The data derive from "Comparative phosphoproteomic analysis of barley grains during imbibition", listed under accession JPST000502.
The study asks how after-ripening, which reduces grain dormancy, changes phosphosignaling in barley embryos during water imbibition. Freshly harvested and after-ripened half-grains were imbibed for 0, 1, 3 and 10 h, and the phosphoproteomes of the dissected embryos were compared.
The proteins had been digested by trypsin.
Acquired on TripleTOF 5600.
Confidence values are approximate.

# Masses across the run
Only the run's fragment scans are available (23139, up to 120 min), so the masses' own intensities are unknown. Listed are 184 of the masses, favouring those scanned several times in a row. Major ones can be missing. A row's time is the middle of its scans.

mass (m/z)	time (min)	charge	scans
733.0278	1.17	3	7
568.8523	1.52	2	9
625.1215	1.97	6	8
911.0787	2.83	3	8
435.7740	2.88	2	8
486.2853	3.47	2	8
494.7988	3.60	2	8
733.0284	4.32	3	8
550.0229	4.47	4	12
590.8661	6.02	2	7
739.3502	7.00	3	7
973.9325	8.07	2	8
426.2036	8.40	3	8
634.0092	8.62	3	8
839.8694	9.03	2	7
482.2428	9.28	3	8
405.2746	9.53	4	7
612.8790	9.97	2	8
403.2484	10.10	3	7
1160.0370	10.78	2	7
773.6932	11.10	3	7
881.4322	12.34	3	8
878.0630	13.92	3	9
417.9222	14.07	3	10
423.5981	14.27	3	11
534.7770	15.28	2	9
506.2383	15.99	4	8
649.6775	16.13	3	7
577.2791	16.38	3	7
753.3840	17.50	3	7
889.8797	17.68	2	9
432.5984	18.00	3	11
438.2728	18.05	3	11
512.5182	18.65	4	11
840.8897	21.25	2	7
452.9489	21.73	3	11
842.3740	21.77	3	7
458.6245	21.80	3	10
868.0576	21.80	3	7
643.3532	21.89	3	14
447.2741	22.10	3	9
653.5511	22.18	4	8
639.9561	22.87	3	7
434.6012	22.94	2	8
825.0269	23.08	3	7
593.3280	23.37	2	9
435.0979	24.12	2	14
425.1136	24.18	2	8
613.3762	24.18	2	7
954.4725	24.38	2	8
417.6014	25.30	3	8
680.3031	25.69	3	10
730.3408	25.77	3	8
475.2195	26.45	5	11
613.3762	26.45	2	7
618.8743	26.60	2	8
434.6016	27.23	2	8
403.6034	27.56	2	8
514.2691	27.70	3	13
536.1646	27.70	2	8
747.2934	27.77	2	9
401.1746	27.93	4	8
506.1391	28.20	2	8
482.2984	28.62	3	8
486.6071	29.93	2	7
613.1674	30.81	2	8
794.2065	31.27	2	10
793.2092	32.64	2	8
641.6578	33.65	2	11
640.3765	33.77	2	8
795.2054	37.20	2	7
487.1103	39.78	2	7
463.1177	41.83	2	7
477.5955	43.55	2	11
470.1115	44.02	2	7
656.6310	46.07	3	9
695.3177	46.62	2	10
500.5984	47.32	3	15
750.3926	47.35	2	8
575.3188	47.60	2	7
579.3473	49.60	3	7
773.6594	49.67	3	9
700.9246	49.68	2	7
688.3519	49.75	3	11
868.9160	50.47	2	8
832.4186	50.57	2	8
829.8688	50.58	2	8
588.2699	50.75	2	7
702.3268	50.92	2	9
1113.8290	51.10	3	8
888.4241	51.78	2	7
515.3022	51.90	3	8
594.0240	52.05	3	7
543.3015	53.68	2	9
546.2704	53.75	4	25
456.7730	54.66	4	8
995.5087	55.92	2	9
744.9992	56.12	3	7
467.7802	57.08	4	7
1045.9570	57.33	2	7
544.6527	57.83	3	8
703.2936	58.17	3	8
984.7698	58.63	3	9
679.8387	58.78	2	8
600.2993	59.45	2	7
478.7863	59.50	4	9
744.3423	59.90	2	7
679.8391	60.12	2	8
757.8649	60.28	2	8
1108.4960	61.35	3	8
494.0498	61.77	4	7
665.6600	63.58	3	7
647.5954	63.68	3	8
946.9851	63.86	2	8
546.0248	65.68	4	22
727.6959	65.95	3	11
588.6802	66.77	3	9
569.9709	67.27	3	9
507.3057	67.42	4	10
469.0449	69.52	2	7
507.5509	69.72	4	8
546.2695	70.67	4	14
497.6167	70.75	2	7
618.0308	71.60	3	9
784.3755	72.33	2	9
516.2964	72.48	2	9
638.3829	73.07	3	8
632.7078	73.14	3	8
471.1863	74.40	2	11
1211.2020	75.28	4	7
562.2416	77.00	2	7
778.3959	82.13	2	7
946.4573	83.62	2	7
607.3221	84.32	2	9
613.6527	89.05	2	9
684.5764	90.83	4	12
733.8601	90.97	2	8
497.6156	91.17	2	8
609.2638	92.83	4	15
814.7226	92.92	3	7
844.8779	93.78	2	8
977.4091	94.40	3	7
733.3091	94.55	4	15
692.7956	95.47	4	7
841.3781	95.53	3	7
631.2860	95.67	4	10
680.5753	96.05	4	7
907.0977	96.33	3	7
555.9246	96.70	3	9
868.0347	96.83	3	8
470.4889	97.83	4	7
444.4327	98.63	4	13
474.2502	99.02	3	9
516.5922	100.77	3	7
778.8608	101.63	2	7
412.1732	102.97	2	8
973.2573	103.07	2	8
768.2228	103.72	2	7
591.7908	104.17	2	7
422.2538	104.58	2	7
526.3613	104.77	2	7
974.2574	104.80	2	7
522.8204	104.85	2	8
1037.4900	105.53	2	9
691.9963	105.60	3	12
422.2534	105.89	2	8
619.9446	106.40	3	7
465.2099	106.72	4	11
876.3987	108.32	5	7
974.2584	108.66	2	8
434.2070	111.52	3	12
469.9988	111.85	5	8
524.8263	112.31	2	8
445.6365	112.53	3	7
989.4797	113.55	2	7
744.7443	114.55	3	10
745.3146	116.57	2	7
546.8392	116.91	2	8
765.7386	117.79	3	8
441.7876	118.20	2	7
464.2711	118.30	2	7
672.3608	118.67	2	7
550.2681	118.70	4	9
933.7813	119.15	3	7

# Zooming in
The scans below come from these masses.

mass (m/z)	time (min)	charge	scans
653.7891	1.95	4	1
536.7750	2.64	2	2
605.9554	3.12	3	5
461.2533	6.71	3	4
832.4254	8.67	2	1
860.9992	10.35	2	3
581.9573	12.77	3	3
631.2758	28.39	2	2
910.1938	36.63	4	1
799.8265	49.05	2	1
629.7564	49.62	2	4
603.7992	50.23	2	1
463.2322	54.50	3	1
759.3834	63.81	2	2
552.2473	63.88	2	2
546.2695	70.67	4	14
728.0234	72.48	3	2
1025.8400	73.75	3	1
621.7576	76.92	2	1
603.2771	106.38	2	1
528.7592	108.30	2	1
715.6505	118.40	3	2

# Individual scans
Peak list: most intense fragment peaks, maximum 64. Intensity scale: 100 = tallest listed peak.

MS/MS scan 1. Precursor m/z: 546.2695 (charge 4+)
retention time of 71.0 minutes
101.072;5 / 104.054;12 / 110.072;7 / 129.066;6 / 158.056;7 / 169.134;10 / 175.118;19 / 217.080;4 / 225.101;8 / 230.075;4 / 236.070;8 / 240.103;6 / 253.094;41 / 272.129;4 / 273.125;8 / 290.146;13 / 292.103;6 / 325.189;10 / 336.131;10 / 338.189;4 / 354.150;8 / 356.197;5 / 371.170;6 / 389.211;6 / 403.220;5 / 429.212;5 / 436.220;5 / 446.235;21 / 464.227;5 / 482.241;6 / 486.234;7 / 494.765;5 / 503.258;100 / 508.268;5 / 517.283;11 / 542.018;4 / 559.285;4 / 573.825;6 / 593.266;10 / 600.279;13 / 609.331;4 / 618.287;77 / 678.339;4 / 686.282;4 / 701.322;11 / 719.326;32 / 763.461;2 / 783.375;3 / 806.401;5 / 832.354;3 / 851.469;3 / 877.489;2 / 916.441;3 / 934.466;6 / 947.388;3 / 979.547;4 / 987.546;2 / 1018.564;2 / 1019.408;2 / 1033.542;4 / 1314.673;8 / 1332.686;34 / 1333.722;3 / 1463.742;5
Assigned peaks:
| m/z | ion |
|---|---|
| 175.118 | y1 +R |
| 290.146 | y2 +D |
| 389.211 | y3 +V |
| 446.235 | y4 +G |
| 503.258 | y5 +G |
| 253.094 | b2 +DH |
| 482.241 | b4 +TK |
| 806.401 | b7 +PVQ |
| 934.466 | b8 +Q |
| 1033.542 | b9 +V |
| 517.283 | b9 2+ |
| 573.825 | b10 2+ +L |
| 609.331 | b11 2+ +A |
| 1332.686 | b12 +D |
| 1463.742 | b13 +M |
| 429.212 | y4-NH3 |
| 486.234 | y5-NH3 |
| 600.279 | y6-NH3 |
| 701.322 | y7-NH3 |
| 832.354 | y8-NH3 |
| 947.388 | y9-NH3 |
| 336.131 | b3-H2O |
| 464.227 | b4-H2O |
| 508.268 | b9-H2O 2+ |
| 1314.673 | b12-H2O |
| 225.101 | a2 |
| 325.189 | internal-PVQ |
| 101.072 | immonium Q |
| 104.054 | immonium M |
| 110.072 | immonium H |
Ranking: {"DHTKPVQQVLADMTNGGVDR with an M+1 precursor": 0.90}

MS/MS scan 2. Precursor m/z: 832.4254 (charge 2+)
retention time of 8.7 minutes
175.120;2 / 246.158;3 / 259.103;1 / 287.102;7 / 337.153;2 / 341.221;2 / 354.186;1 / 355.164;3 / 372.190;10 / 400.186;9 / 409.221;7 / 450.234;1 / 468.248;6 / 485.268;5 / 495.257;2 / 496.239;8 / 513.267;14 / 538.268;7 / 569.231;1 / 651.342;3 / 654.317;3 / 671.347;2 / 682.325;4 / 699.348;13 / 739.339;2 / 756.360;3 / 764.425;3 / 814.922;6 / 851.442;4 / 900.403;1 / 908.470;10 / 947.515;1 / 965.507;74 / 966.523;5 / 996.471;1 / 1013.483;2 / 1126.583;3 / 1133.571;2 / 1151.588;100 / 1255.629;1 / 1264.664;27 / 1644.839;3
Assigned peaks:
| m/z | ion |
|---|---|
| 175.120 | y1 +R |
| 246.158 | y2 +A |
| 409.221 | y3 +Y |
| 538.268 | y4 +E |
| 651.342 | y5 +I |
| 764.425 | y6 +L |
| 908.470 | y8 +GS |
| 965.507 | y9 +G |
| 1151.588 | y10 +W |
| 1264.664 | y11 +L |
| 287.102 | b3 +GDN |
| 400.186 | b4 +L |
| 513.267 | b5 +L |
| 699.348 | b6 +W |
| 756.360 | b7 +G |
| 900.403 | b9 +GS |
| 1126.583 | b11 +LI |
| 1255.629 | b12 +E |
| 1133.571 | y10-H2O |
| 495.257 | b5-H2O |
| 496.239 | b5-NH3 |
| 682.325 | b6-NH3 |
| 739.339 | b7-NH3 |
| 996.471 | b10-NH3 |
| 259.103 | a3 |
| 372.190 | a4 |
| 341.221 | internal-NLL |
Ranking: {"GDNLLWGGSLIEYAR": 0.99}

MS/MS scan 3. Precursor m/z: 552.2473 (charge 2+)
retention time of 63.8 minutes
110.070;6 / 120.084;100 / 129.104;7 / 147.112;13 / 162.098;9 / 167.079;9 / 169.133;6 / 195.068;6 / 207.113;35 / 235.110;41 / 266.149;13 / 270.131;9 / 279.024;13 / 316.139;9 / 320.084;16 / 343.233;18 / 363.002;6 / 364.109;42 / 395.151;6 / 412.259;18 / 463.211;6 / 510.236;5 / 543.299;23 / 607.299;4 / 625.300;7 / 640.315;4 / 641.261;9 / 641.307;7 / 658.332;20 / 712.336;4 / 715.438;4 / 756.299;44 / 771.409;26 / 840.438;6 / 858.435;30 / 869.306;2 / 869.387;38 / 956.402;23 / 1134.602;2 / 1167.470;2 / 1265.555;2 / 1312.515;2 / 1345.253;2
Assigned peaks:
| m/z | ion |
|---|---|
| 147.112 | y1 +K |
| 343.233 | y3 +PV |
| 510.236 | y4 +S[Phospho] |
| 641.261 | y5 +M |
| 756.299 | y6 +D |
| 869.387 | y7 +I |
| 956.402 | y8 +S |
| 235.110 | b2 +FS |
| 463.211 | b4 +ID |
| 412.259 | y4-H3PO4 |
| 543.299 | y5-H3PO4 |
| 658.332 | y6-H3PO4 |
| 771.409 | y7-H3PO4 |
| 858.435 | y8-H3PO4 |
| 207.113 | a2 |
Ranking: {"FSIDMS[Phospho]PVK": 0.99}

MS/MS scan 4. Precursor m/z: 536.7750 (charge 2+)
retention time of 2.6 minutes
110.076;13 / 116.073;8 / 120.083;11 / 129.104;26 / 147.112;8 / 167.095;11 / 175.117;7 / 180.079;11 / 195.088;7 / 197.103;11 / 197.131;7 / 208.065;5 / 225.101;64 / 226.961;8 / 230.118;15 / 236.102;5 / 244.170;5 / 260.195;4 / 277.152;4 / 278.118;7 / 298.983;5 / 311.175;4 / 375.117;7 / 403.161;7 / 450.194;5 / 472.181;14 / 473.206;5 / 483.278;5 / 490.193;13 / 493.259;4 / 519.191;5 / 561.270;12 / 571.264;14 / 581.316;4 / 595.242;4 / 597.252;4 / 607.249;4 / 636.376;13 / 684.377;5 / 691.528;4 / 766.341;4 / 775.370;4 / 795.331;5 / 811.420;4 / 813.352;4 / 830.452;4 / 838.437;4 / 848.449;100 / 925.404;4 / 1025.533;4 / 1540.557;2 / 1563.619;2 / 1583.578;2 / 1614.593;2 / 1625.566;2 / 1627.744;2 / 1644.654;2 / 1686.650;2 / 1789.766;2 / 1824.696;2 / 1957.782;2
Assigned peaks:
| m/z | ion |
|---|---|
| 147.112 | y1 +K |
| 260.195 | y2 +L |
| 636.376 | y5 +W[Trp->Kynurenin]SV |
| 848.449 | y7 +PD |
| 493.259 | y8 2+ +H |
| 225.101 | b2 +SH |
| 813.352 | b7 |
| 830.452 | y7-H2O |
| 795.331 | b7-H2O |
| 197.103 | a2 |
| 403.161 | internal-PDW[Trp->Kynurenin] |
| 490.193 | internal-PDW[Trp->Kynurenin]S |
Ranking: {"SHPDW[Trp->Kynurenin]SVLK": 0.85}

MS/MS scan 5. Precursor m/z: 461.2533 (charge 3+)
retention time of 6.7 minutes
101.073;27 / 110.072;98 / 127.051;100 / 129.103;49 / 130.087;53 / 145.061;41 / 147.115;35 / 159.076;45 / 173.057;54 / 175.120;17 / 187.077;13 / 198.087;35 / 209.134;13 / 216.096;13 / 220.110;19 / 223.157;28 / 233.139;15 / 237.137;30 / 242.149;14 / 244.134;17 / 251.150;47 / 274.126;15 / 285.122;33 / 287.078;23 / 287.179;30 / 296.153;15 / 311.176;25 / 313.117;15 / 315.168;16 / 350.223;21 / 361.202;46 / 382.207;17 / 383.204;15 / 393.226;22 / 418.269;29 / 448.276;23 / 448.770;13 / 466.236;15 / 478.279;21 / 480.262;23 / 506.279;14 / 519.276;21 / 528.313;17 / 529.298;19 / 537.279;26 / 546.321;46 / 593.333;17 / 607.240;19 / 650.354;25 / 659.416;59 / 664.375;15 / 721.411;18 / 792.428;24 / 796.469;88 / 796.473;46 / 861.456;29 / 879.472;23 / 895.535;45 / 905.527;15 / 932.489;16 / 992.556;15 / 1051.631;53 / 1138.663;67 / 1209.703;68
Assigned peaks:
| m/z | ion |
|---|---|
| 147.115 | y1 +K |
| 418.269 | y4 +SAI |
| 546.321 | y5 +Q |
| 659.416 | y6 +L |
| 796.469 | y7 +H |
| 895.535 | y8 +V |
| 448.276 | y8 2+ |
| 1051.631 | y10 +GV |
| 1138.663 | y11 +S |
| 1209.703 | y12 +A |
| 173.057 | b2 +GD |
| 129.103 | y1-H2O |
| 130.087 | y1-NH3 |
| 528.313 | y5-H2O |
| 529.298 | y5-NH3 |
| 313.117 | b4-H2O |
| 145.061 | a2 |
| 216.096 | a3 |
| 159.076 | internal-AS |
| 223.157 | internal-HL-CO |
| 237.137 | internal-VH |
| 251.150 | internal-HL |
| 315.168 | internal-ASGV |
| 350.223 | internal-VHL |
| 393.226 | internal-GVVH |
| 478.279 | internal-VHLQ |
| 110.072 | immonium H |
Ranking: {"GDASGVVHLQSAIK": 0.99}

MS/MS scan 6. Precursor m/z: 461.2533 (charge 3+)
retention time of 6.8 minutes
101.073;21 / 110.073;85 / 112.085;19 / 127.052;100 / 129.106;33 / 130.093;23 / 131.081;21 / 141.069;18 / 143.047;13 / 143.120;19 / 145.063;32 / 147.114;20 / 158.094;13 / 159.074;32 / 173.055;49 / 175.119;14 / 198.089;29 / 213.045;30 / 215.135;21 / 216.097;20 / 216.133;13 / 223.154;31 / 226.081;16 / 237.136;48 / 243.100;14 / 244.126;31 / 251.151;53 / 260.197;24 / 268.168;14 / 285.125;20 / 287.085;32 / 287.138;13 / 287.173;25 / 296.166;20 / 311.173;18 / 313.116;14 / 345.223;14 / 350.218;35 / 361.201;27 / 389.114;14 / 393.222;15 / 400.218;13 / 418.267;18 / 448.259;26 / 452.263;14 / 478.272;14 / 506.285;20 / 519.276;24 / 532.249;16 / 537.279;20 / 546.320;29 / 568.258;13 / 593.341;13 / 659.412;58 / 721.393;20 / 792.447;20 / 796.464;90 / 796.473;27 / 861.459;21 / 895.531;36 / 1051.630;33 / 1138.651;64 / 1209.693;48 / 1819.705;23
Same precursor as scan 5 and at about the same time. The peaks in common include that scan's y4, y5, y6, y7, y8, y10, y11 and y12.
Assigned peaks:
| m/z | ion |
|---|---|
| 147.114 | y1 +K |
| 260.197 | y2 +I |
| 418.267 | y4 +SA |
| 546.320 | y5 +Q |
| 659.412 | y6 +L |
| 796.464 | y7 +H |
| 895.531 | y8 +V |
| 1051.630 | y10 +GV |
| 1138.651 | y11 +S |
| 1209.693 | y12 +A |
| 173.055 | b2 +GD |
| 226.081 | b3-H2O |
| 313.116 | b4-H2O |
| 145.063 | a2 |
| 216.097 | a3 |
| 350.218 | internal-VHL |
| 393.222 | internal-GVVH |
| 400.218 | internal-LQSA |
| 110.073 | immonium H |
Ranking: {"GDASGVVHLQSAIK": 0.99}

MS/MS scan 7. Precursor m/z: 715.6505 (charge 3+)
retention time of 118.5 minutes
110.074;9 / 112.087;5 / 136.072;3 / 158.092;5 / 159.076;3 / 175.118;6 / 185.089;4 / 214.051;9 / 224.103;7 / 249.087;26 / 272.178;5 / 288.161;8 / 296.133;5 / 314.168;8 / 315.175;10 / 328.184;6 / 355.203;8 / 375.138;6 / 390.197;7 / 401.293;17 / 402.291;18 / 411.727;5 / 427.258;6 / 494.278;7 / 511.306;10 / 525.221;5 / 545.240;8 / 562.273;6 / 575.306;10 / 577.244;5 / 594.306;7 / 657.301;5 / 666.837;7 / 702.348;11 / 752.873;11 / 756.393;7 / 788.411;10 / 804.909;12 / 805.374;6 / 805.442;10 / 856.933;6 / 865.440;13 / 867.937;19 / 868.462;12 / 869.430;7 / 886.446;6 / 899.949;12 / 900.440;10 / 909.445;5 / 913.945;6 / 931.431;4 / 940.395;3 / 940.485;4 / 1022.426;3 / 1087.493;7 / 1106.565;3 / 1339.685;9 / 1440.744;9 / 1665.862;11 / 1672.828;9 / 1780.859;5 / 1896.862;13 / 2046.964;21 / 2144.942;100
Assigned peaks:
| m/z | ion |
|---|---|
| 175.118 | y1 +R |
| 575.306 | y4 +RPM[Oxidation] |
| 288.161 | y4 2+ |
| 886.446 | y7 +PVD |
| 594.306 | y10 2+ +TSL |
| 702.348 | y12 2+ +SE |
| 752.873 | y13 2+ +T |
| 1672.828 | y15 +PA |
| 865.440 | y16 2+ +G |
| 1896.862 | y17 +S[Phospho] |
| 249.087 | b2 +TM[Oxidation] |
| 158.092 | y1-NH3 |
| 511.306 | y4-CH4SO |
| 868.462 | y7-H2O |
| 869.430 | y7-NH3 |
| 1339.685 | y12-CH4SO |
| 1440.744 | y13-CH4SO |
| 856.933 | y16-NH3 2+ |
| 899.949 | y17-H3PO4 2+ |
| 185.089 | b2-CH4SO |
| 375.138 | b4-H3PO4 |
| 112.087 | immonium R-NH3 |
Ranking: {"TM[Oxidation]S[Phospho]GPATSETSLPVDRPM[Oxidation]R": 0.98}

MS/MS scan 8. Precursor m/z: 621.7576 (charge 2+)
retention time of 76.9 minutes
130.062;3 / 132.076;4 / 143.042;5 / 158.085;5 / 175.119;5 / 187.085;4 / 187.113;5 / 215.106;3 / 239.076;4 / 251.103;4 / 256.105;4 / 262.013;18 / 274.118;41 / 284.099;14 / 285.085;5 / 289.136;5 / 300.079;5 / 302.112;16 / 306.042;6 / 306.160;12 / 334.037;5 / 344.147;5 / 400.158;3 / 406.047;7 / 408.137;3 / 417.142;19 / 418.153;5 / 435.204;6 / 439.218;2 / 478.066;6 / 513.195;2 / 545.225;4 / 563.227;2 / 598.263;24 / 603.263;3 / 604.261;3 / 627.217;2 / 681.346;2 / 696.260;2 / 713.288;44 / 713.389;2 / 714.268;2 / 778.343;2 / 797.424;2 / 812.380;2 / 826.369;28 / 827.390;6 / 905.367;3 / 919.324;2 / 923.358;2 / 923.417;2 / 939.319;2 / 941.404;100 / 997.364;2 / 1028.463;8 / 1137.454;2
Assigned peaks:
| m/z | ion |
|---|---|
| 175.119 | y1 +R |
| 306.160 | y2 +M |
| 435.204 | y3 +E |
| 598.263 | y4 +Y |
| 713.288 | y5 +D |
| 826.369 | y6 +L |
| 941.404 | y7 +D |
| 302.112 | b2 +DW |
| 417.142 | b3 +D |
| 289.136 | y2-NH3 |
| 696.260 | y5-NH3 |
| 284.099 | b2-H2O |
| 274.118 | a2 |
| 344.147 | internal-DLD |
| 408.137 | internal-DYE |
Ranking: {"DWDLDYEMR": 0.99}

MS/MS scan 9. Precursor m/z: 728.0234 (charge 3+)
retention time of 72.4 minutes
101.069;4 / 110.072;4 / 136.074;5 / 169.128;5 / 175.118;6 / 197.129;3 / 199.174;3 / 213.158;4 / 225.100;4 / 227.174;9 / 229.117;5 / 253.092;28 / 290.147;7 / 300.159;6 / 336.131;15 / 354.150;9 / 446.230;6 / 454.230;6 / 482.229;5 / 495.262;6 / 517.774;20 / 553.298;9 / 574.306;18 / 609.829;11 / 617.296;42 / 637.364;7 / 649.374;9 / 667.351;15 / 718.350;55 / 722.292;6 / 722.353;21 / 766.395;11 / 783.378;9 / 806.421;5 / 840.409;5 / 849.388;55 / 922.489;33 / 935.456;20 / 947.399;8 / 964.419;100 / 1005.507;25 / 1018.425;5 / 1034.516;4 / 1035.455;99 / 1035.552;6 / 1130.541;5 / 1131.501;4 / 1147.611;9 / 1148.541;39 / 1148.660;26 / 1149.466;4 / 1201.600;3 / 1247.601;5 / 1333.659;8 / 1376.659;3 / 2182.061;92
Assigned peaks:
| m/z | ion |
|---|---|
| 175.118 | y1 +R |
| 290.147 | y2 +D |
| 446.230 | y4 +GV |
| 617.296 | y6 +NG |
| 718.350 | y7 +T |
| 849.388 | y8 +M |
| 964.419 | y9 +D |
| 1035.455 | y10 +A |
| 1148.541 | y11 +L |
| 1247.601 | y12 +V |
| 253.092 | b2 +DH |
| 482.229 | b4 +TK |
| 806.421 | b7 +PVQ |
| 947.399 | y9-NH3 |
| 1018.425 | y10-NH3 |
| 1130.541 | y11-H2O |
| 1131.501 | y11-NH3 |
| 336.131 | b3-H2O |
| 225.100 | a2 |
| 197.129 | internal-PV |
| 213.158 | internal-VL |
| 110.072 | immonium H |
Ranking: {"DHTKPVQQVLADMTNGGVDR with an M+1 precursor": 0.90}

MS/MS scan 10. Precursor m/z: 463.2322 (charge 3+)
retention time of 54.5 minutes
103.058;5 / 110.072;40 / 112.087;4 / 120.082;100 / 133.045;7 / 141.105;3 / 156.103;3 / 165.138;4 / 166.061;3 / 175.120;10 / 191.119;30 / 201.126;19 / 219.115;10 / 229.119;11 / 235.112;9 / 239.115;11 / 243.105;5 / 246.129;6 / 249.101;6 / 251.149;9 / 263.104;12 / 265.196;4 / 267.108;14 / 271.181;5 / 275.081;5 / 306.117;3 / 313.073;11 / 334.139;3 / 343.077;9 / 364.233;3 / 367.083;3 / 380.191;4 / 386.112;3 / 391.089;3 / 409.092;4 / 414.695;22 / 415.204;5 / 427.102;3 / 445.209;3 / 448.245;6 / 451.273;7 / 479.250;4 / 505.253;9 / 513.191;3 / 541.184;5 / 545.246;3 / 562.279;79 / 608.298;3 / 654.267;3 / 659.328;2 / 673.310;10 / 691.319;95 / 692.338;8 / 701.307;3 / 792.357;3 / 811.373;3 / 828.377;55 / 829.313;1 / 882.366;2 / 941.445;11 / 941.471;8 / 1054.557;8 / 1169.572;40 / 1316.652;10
Assigned peaks:
| m/z | ion |
|---|---|
| 175.120 | y1 +R |
| 505.253 | y4 +GC[Carbamidomethyl]L |
| 562.279 | y5 +G |
| 691.319 | y6 +E |
| 828.377 | y7 +H |
| 414.695 | y7 2+ |
| 941.471 | y8 +L |
| 1054.557 | y9 +L |
| 1169.572 | y10 +D |
| 1316.652 | y11 +F |
| 219.115 | b2 +AF |
| 334.139 | b3 +D |
| 271.181 | y2-NH3 |
| 545.246 | y5-NH3 |
| 673.310 | y6-H2O |
| 191.119 | a2 |
| 201.126 | internal-DL-CO |
| 229.119 | internal-DL |
| 239.115 | internal-HE-CO |
| 249.101 | internal-HE-H2O |
| 251.149 | internal-LH |
| 263.104 | internal-FD |
| 267.108 | internal-HE |
| 275.081 | internal-GGC[Carbamidomethyl] |
| 364.233 | internal-LLH |
| 110.072 | immonium H |
| 112.087 | immonium R-NH3 |
| 120.082 | immonium F |
| 133.045 | immonium C(cam) |
Ranking: {"AFDLLHEGGC[Carbamidomethyl]LR": 0.99}

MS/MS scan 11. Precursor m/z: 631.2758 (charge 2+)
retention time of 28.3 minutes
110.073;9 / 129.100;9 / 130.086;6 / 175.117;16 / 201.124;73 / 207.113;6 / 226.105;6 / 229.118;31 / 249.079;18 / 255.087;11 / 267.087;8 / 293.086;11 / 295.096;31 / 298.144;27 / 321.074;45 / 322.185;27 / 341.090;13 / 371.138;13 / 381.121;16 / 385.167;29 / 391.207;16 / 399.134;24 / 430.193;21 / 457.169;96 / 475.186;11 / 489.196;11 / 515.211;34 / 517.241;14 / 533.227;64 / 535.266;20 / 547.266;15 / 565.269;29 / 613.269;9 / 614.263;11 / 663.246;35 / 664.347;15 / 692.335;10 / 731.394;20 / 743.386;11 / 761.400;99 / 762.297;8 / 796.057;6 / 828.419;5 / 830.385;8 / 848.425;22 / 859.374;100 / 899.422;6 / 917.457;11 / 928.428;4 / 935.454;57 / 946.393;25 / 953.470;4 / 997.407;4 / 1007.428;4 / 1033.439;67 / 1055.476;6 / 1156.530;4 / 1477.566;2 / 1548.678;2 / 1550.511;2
Assigned peaks:
| m/z | ion |
|---|---|
| 175.117 | y1 +R |
| 322.185 | y2 +F |
| 663.246 | y5 +SSS[Phospho] |
| 859.374 | y7 +PV |
| 430.193 | y7 2+ |
| 946.393 | y8 +S |
| 1033.439 | y9 +S |
| 229.118 | b2 +DL |
| 391.207 | y3-H3PO4 |
| 565.269 | y5-H3PO4 |
| 664.347 | y6-H3PO4 |
| 761.400 | y7-H3PO4 |
| 848.425 | y8-H3PO4 |
| 935.454 | y9-H3PO4 |
| 298.144 | b3-H2O |
| 385.167 | b4-H2O |
| 201.124 | a2 |
Ranking: {"DLSSPVSSS[Phospho]FR": 0.90}

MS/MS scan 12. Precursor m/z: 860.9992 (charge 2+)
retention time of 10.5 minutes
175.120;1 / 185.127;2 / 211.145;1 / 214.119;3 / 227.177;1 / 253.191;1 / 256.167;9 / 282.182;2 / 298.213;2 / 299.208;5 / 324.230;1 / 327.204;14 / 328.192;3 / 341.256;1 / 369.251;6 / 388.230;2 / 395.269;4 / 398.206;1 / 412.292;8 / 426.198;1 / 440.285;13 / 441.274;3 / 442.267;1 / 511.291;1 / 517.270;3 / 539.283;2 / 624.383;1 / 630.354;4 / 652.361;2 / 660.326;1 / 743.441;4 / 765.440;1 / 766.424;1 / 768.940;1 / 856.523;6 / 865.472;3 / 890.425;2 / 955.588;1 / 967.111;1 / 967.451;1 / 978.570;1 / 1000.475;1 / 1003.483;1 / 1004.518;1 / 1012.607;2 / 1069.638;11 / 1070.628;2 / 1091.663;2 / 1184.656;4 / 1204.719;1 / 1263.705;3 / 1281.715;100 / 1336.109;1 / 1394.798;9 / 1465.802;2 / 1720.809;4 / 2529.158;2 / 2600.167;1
Assigned peaks:
| m/z | ion |
|---|---|
| 175.120 | y1 +R |
| 388.230 | y3 +NV |
| 517.270 | y4 +E |
| 630.354 | y5 +L |
| 743.441 | y6 +L |
| 856.523 | y7 +L |
| 955.588 | y8 +V |
| 1012.607 | y9 +G |
| 1069.638 | y10 +G |
| 1184.656 | y11 +D |
| 1281.715 | y12 +P |
| 1394.798 | y13 +L |
| 768.940 | y15 2+ +AA |
| 185.127 | b2 +LA |
| 256.167 | b3 +A |
| 327.204 | b4 +A |
| 440.285 | b5 +L |
| 652.361 | b7 +PD |
| 766.424 | b9 +GG |
| 865.472 | b10 +V |
| 978.570 | b11 +L |
| 1091.663 | b12 +L |
| 1204.719 | b13 +L |
| 1263.705 | y12-H2O |
| 299.208 | a4 |
| 412.292 | a5 |
| 211.145 | internal-LP |
| 214.119 | internal-NV |
| 227.177 | internal-LL |
| 282.182 | internal-ALP |
| 426.198 | internal-PDGGV |
| 539.283 | internal-PDGGVL |
Ranking: {"LAAALPDGGVLLLENVR": 0.99}

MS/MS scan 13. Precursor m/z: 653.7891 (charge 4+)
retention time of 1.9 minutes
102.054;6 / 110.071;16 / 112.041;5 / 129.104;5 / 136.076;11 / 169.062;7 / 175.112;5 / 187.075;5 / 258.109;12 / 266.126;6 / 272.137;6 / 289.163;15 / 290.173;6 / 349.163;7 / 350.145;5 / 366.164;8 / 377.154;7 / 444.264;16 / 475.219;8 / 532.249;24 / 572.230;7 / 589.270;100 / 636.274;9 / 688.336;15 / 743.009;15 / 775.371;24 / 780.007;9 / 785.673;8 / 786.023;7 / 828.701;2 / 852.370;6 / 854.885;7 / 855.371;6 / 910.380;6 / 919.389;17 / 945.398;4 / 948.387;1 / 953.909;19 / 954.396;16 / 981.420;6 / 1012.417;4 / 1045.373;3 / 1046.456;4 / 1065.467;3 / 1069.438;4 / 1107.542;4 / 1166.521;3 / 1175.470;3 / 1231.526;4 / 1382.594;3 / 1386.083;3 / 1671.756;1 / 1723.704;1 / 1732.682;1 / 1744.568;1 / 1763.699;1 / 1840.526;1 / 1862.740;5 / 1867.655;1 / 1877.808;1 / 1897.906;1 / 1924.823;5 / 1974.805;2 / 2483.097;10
Assigned peaks:
| m/z | ion |
|---|---|
| 289.163 | y2 +NR |
| 475.219 | y4 +GE |
| 532.249 | y5 +G |
| 589.270 | y6 +G |
| 688.336 | y7 +V |
| 775.371 | y8 +S |
| 953.909 | y18 2+ |
| 854.885 | b17 2+ |
| 919.389 | b18 2+ +E |
| 1924.823 | b19 +S |
| 272.137 | y2-NH3 |
| 945.398 | y18-NH3 2+ |
| 910.380 | b18-H2O 2+ |
| 954.396 | b19-NH3 2+ |
| 266.126 | internal-GAH |
| 102.054 | immonium E |
| 110.071 | immonium H |
| 136.076 | immonium Y |
Ranking: {"SGAQGAHPVGQTTATT[Phospho]YESVGGGENR": 0.20, "SGAQGAHPVGQTTAT[Phospho]TYESVGGGENR": 0.20, "SGAQGAHPVGQTT[Phospho]ATTYESVGGGENR": 0.15, "SGAQGAHPVGQT[Phospho]TATTYESVGGGENR": 0.15}

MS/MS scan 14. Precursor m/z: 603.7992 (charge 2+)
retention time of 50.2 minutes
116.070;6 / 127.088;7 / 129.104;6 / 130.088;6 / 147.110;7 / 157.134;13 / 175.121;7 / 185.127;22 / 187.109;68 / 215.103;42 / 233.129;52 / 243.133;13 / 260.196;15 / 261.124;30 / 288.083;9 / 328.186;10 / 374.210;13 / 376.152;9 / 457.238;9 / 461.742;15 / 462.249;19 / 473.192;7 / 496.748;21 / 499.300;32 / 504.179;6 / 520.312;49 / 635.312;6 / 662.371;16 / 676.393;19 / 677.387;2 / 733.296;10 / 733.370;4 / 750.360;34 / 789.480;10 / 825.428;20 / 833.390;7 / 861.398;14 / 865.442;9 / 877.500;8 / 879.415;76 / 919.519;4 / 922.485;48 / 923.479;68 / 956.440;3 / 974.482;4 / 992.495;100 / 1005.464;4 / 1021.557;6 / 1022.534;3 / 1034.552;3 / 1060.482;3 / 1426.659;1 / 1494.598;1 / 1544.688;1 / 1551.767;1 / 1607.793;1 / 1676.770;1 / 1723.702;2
Assigned peaks:
| m/z | ion |
|---|---|
| 147.110 | y1 +K |
| 260.196 | y2 +L |
| 520.312 | y4 +PY |
| 750.360 | y6 +DD |
| 879.415 | y7 +E |
| 992.495 | y8 +L |
| 496.748 | y8 2+ |
| 215.103 | b2 +DV |
| 328.186 | b3 +L |
| 457.238 | b4 +E |
| 1060.482 | b9 |
| 130.088 | y1-NH3 |
| 861.398 | y7-H2O |
| 974.482 | y8-H2O |
| 187.109 | a2 |
| 233.129 | internal-PY-CO |
| 243.133 | internal-LE |
| 261.124 | internal-PY |
| 376.152 | internal-DPY |
Ranking: {"DVLEDDPYLK": 0.99}

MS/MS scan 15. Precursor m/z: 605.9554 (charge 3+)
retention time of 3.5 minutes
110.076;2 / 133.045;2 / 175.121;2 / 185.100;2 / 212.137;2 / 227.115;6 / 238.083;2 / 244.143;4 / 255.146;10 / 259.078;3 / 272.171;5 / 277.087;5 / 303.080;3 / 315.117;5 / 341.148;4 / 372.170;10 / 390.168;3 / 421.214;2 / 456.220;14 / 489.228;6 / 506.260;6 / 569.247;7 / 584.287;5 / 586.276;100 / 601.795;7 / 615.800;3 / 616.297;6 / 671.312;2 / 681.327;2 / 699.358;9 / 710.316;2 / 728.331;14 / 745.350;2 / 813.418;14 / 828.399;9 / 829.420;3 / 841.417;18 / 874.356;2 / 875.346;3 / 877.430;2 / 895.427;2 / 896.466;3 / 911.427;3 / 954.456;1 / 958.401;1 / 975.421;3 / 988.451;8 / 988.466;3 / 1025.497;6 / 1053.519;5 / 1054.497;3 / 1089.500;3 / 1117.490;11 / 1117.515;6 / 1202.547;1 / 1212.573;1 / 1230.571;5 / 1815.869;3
Assigned peaks:
| m/z | ion |
|---|---|
| 175.121 | y1 +R |
| 272.171 | y2 +P |
| 489.228 | y4 +GC[Carbamidomethyl] |
| 586.276 | y5 +P |
| 699.358 | y6 +L |
| 828.399 | y7 +E |
| 975.421 | y8 +M[Oxidation] |
| 244.143 | b2 +SR |
| 456.220 | b4 +PD |
| 584.287 | b5 +Q |
| 671.312 | b6 +S |
| 728.331 | b7 +G |
| 841.417 | b8 +L |
| 421.214 | b8 2+ |
| 988.451 | b9 +M[Oxidation] |
| 1117.490 | b10 +E |
| 1230.571 | b11 +L |
| 615.800 | b11 2+ |
| 255.146 | y2-NH3 |
| 569.247 | y5-NH3 |
| 958.401 | y8-NH3 |
| 227.115 | b2-NH3 |
| 710.316 | b7-H2O |
| 1212.573 | b11-H2O |
| 813.418 | a8 |
| 1089.500 | a10 |
| 277.087 | internal-M[Oxidation]E |
| 341.148 | internal-PDQ |
| 390.168 | internal-LM[Oxidation]E |
Ranking: {"SRPDQSGLM[Oxidation]ELPGC[Carbamidomethyl]PR": 0.99}

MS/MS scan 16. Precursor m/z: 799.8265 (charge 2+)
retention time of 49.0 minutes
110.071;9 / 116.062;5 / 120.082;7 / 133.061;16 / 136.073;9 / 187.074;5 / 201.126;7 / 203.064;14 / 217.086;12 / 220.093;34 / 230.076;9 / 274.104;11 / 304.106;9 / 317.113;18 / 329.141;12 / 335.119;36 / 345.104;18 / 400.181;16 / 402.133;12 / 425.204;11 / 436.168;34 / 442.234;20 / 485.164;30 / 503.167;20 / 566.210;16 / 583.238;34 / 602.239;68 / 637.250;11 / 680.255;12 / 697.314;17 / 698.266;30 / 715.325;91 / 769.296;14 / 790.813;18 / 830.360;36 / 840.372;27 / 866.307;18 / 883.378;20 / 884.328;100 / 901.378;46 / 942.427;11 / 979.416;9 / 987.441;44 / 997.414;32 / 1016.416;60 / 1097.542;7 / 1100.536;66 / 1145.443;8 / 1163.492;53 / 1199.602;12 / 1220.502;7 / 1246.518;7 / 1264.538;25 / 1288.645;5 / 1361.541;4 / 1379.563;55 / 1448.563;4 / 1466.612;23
Assigned peaks:
| m/z | ion |
|---|---|
| 133.061 | y1 +N |
| 220.093 | y2 +S |
| 335.119 | y3 +D |
| 436.168 | y4 +T |
| 583.238 | y5 +F |
| 698.266 | y6 +D |
| 769.296 | y7 +A |
| 884.328 | y8 +D |
| 997.414 | y9 +I |
| 274.104 | b3 +TGD |
| 503.167 | b6 +GGD |
| 602.239 | b7 +V |
| 715.325 | b8 +I |
| 830.360 | b9 +D |
| 901.378 | b10 +A |
| 1016.416 | b11 +D |
| 1163.492 | b12 +F |
| 1264.538 | b13 +T |
| 1379.563 | b14 +D |
| 1466.612 | b15 +S |
| 203.064 | y2-NH3 |
| 317.113 | y3-H2O |
| 566.210 | y5-NH3 |
| 680.255 | y6-H2O |
| 866.307 | y8-H2O |
| 979.416 | y9-H2O |
| 485.164 | b6-H2O |
| 697.314 | b8-H2O |
| 883.378 | b10-H2O |
| 1246.518 | b13-H2O |
| 1361.541 | b14-H2O |
| 1448.563 | b15-H2O |
| 790.813 | precursor-H2O 2+ |
| 230.076 | internal-GDG |
| 345.104 | internal-DGGD |
| 120.082 | immonium F |
Ranking: {"TGDGGDVIDADFTDSN": 0.99}

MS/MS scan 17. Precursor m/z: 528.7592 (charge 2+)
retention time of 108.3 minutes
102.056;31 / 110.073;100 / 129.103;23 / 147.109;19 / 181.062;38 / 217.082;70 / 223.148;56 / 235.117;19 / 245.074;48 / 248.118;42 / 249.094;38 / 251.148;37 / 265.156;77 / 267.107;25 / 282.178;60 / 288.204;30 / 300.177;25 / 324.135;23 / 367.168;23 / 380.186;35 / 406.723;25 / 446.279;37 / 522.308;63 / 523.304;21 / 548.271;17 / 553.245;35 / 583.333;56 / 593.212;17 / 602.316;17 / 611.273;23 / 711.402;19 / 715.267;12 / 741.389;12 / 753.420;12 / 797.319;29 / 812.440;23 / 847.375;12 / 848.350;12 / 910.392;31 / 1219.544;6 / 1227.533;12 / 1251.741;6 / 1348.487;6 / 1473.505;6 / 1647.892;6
Assigned peaks:
| m/z | ion |
|---|---|
| 446.279 | y3 +WLK |
| 583.333 | y4 +H |
| 711.402 | y5 +Q |
| 812.440 | y6 +T |
| 406.723 | y6 2+ |
| 245.074 | b2 +DE |
| 797.319 | b6 |
| 910.392 | b7 +L |
| 129.103 | y1-H2O |
| 217.082 | a2 |
| 102.056 | immonium E |
| 110.073 | immonium H |
Ranking: {"DETQHWLK": 0.99}

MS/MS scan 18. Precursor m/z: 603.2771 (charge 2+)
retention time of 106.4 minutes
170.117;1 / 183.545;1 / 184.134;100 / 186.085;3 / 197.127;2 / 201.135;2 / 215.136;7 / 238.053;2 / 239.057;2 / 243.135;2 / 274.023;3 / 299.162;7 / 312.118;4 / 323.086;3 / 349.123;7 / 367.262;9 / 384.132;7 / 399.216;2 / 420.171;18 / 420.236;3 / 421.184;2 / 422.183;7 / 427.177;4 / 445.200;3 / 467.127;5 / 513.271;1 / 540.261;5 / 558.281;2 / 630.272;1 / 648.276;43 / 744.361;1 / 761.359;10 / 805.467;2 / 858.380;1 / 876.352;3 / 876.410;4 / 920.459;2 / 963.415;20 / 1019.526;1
Assigned peaks:
| m/z | ion |
|---|---|
| 422.183 | y3 +SC[Carbamidomethyl]R |
| 648.276 | y5 +PE |
| 761.359 | y6 +L |
| 963.415 | y8 +SD |
| 243.135 | b2 +EL |
| 445.200 | b4 +SD |
| 558.281 | b5 +L |
| 630.272 | y5-H2O |
| 858.380 | y7-H2O |
| 427.177 | b4-H2O |
| 540.261 | b5-H2O |
| 215.136 | a2 |
Ranking: {"ELSDLPESC[Carbamidomethyl]R": 0.90}

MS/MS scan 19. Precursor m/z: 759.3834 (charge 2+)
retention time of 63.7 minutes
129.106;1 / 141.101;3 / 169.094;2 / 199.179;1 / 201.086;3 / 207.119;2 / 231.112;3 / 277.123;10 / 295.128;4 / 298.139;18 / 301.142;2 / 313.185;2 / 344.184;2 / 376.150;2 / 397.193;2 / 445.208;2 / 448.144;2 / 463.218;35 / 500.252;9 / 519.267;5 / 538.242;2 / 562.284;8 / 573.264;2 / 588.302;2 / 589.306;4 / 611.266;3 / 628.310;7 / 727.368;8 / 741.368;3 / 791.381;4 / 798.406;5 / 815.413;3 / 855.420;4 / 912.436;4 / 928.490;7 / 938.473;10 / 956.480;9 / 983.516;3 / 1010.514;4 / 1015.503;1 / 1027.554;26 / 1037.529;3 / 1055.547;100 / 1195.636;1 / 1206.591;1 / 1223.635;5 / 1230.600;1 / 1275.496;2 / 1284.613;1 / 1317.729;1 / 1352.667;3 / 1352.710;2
Assigned peaks:
| m/z | ion |
|---|---|
| 295.128 | y2 +EF |
| 463.218 | y4 +PA |
| 562.284 | y5 +V |
| 791.381 | y8 +AGT |
| 500.252 | b4 |
| 628.310 | b5 +Q |
| 727.368 | b6 +V |
| 798.406 | b7 +A |
| 855.420 | b8 +G |
| 956.480 | b9 +T |
| 1055.547 | b10 +V |
| 1223.635 | b12 +PA |
| 1352.667 | b13 +E |
| 277.123 | y2-H2O |
| 445.208 | y4-H2O |
| 611.266 | b5-NH3 |
| 938.473 | b9-H2O |
| 1037.529 | b10-H2O |
| 519.267 | b10-H2O 2+ |
| 1206.591 | b12-NH3 |
| 1027.554 | a10 |
| 1195.636 | a12 |
| 201.086 | internal-AE |
| 298.139 | internal-PAE |
Ranking: {"RDLDQVAGTVPAEF": 0.99}

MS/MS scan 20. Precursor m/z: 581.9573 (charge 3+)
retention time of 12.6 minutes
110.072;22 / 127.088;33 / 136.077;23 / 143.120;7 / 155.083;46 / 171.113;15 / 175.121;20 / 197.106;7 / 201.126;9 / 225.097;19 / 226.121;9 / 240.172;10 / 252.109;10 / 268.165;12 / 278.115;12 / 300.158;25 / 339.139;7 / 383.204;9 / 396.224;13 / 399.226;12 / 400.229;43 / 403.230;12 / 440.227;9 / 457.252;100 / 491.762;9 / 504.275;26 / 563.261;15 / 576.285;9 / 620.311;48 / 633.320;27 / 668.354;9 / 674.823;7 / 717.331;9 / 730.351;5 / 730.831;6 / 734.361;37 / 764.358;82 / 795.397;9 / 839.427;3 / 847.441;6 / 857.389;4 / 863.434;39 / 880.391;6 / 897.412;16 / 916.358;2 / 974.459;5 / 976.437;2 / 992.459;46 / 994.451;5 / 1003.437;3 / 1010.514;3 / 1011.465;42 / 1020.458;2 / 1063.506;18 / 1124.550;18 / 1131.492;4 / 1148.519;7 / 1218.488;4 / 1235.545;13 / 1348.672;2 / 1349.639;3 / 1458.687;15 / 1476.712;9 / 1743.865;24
Assigned peaks:
| m/z | ion |
|---|---|
| 175.121 | y1 +R |
| 400.229 | y4 +PAG |
| 457.252 | y5 +G |
| 620.311 | y6 +Y |
| 734.361 | y7 +N |
| 897.412 | y8 +Y |
| 1011.465 | y9 +N |
| 1148.519 | y10 +H |
| 1235.545 | y11 +S |
| 674.823 | y12 2+ +I |
| 1476.712 | y13 +Q |
| 795.397 | y14 2+ +I |
| 155.083 | b2 +GP |
| 268.165 | b3 +I |
| 396.224 | b4 +Q |
| 847.441 | b8 |
| 1010.514 | b9 +Y |
| 1124.550 | b10 +N |
| 383.204 | y4-NH3 |
| 440.227 | y5-NH3 |
| 717.331 | y7-NH3 |
| 880.391 | y8-NH3 |
| 994.451 | y9-NH3 |
| 1131.492 | y10-NH3 |
| 1458.687 | y13-H2O |
| 730.351 | y13-NH3 2+ |
| 127.088 | a2 |
| 240.172 | a3 |
| 576.285 | precursor-NH3 3+ |
| 1743.865 | precursor |
| 225.097 | internal-SH |
| 252.109 | internal-HN |
| 278.115 | internal-NY |
| 339.139 | internal-SHN |
| 110.072 | immonium H |
| 136.077 | immonium Y |
Ranking: {"GPIQISHNYNYGPAGR": 0.99}

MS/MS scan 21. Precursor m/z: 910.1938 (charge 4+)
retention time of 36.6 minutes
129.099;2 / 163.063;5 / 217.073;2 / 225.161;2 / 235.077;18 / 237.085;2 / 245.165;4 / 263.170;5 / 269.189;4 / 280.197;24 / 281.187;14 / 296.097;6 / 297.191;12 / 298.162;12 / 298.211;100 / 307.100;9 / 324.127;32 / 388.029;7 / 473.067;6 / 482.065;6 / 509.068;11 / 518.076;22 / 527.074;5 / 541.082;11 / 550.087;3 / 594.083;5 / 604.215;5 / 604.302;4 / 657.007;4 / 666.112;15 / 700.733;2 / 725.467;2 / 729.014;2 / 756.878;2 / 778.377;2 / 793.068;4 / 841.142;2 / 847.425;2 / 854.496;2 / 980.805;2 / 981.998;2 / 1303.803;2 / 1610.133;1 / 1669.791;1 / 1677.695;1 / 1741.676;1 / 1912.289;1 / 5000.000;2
Assigned peaks: no ion series assigned
Ranking: no peptide assigned

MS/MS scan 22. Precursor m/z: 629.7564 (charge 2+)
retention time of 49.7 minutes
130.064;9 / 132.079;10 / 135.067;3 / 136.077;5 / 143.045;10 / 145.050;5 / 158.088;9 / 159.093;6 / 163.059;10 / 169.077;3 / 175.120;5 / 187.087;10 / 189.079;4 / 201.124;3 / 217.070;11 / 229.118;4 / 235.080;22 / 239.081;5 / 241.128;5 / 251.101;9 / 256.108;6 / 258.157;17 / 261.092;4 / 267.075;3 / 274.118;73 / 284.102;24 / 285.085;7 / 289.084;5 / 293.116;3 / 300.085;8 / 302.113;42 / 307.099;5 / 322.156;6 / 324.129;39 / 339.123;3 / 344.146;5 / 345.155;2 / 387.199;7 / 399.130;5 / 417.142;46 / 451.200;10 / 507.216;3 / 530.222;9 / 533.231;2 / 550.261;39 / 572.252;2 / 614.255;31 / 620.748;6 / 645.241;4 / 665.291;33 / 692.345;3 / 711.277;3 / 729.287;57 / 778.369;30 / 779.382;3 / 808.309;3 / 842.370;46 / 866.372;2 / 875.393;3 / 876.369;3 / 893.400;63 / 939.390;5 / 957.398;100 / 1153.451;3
Relative to scan 8, this peptide measures about 16.00 Da heavier. Shared peaks include scan 8's b2, b3 and y1. Moved by the same mass: scan 8's y2 to 322.156, y3 to 451.200, y4 to 614.255, y5 to 729.287, y6 to 842.370.
Assigned peaks:
| m/z | ion |
|---|---|
| 175.120 | y1 +R |
| 322.156 | y2 +M[Oxidation] |
| 451.200 | y3 +E |
| 614.255 | y4 +Y |
| 729.287 | y5 +D |
| 842.370 | y6 +L |
| 957.398 | y7 +D |
| 572.252 | y8 2+ +W |
| 302.113 | b2 +DW |
| 417.142 | b3 +D |
| 530.222 | b4 +L |
| 645.241 | b5 +D |
| 808.309 | b6 +Y |
| 258.157 | y2-CH4SO |
| 387.199 | y3-CH4SO |
| 550.261 | y4-CH4SO |
| 665.291 | y5-CH4SO |
| 711.277 | y5-H2O |
| 778.369 | y6-CH4SO |
| 893.400 | y7-CH4SO |
| 939.390 | y7-H2O |
| 284.102 | b2-H2O |
| 399.130 | b3-H2O |
| 274.118 | a2 |
| 620.748 | precursor-H2O 2+ |
| 201.124 | internal-DL-CO |
| 229.118 | internal-DL |
| 293.116 | internal-YE |
| 344.146 | internal-DLD |
| 136.077 | immonium Y |
| 159.093 | immonium W |
Ranking: {"DWDLDYEM[Oxidation]R": 0.99}

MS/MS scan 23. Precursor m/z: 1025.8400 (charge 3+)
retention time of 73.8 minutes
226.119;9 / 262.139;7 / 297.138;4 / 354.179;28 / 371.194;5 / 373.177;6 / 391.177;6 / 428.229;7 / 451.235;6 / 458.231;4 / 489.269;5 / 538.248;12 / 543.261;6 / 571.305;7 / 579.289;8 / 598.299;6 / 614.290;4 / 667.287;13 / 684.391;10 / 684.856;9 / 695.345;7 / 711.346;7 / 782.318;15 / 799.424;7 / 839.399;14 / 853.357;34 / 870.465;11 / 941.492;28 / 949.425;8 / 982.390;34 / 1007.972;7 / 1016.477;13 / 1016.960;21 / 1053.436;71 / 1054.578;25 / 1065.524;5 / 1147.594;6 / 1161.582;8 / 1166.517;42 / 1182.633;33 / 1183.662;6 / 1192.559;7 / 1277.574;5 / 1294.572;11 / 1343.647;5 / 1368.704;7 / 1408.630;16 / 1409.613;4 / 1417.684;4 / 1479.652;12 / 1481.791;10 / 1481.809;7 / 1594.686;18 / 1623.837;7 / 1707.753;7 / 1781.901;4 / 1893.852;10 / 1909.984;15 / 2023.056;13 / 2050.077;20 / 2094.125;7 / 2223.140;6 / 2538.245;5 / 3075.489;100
Assigned peaks:
| m/z | ion |
|---|---|
| 262.139 | y2 +DK |
| 391.177 | y3 +E |
| 538.248 | y4 +F |
| 667.287 | y5 +E |
| 782.318 | y6 +D |
| 853.357 | y7 +A |
| 982.390 | y8 +E |
| 1053.436 | y9 +A |
| 1166.517 | y10 +L |
| 1294.572 | y11 +Q |
| 1408.630 | y12 +N |
| 1479.652 | y13 +A |
| 1594.686 | y14 +D |
| 1707.753 | y15 +L |
| 1893.852 | y16 +W |
| 571.305 | b5 |
| 684.391 | b6 +I |
| 799.424 | b7 +D |
| 870.465 | b8 +A |
| 941.492 | b9 +A |
| 1054.578 | b10 +I |
| 1182.633 | b11 +Q |
| 1368.704 | b12 +W |
| 684.856 | b12 2+ |
| 1481.791 | b13 +L |
| 1781.901 | b16 +DAN |
| 1909.984 | b17 +Q |
| 2023.056 | b18 +L |
| 2094.125 | b19 +A |
| 2223.140 | b20 +E |
| 1147.594 | b21 2+ +A |
| 2538.245 | b23 +DE |
| 373.177 | y3-H2O |
| 1277.574 | y11-NH3 |
| 3075.489 | precursor |
| 371.194 | internal-AIDA |
| 428.229 | internal-IQW |
Ranking: {"KIEEAIDAAIQWLDANQLAEADEFEDK": 0.90}

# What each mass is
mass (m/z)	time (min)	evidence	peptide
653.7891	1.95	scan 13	SGAQGAHPVGQTTATT[Phospho]YESVGGGENR (only a guess)
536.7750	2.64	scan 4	SHPDW[Trp->Kynurenin]SVLK
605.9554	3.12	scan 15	SRPDQSGLM[Oxidation]ELPGC[Carbamidomethyl]PR
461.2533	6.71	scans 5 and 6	GDASGVVHLQSAIK
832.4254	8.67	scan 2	GDNLLWGGSLIEYAR
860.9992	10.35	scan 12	LAAALPDGGVLLLENVR
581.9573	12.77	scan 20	GPIQISHNYNYGPAGR
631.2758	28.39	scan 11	DLSSPVSSS[Phospho]FR
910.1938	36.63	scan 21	unknown
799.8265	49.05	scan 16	TGDGGDVIDADFTDSN
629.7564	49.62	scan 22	DWDLDYEM[Oxidation]R
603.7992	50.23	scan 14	DVLEDDPYLK
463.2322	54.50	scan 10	AFDLLHEGGC[Carbamidomethyl]LR
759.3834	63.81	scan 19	RDLDQVAGTVPAEF
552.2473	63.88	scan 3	FSIDMS[Phospho]PVK
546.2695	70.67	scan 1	DHTKPVQQVLADMTNGGVDR with an M+1 precursor
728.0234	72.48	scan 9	DHTKPVQQVLADMTNGGVDR with an M+1 precursor
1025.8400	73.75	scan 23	KIEEAIDAAIQWLDANQLAEADEFEDK
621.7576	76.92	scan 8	DWDLDYEMR
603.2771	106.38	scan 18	ELSDLPESC[Carbamidomethyl]R
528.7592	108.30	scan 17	DETQHWLK
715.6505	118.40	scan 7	TM[Oxidation]S[Phospho]GPATSETSLPVDRPM[Oxidation]R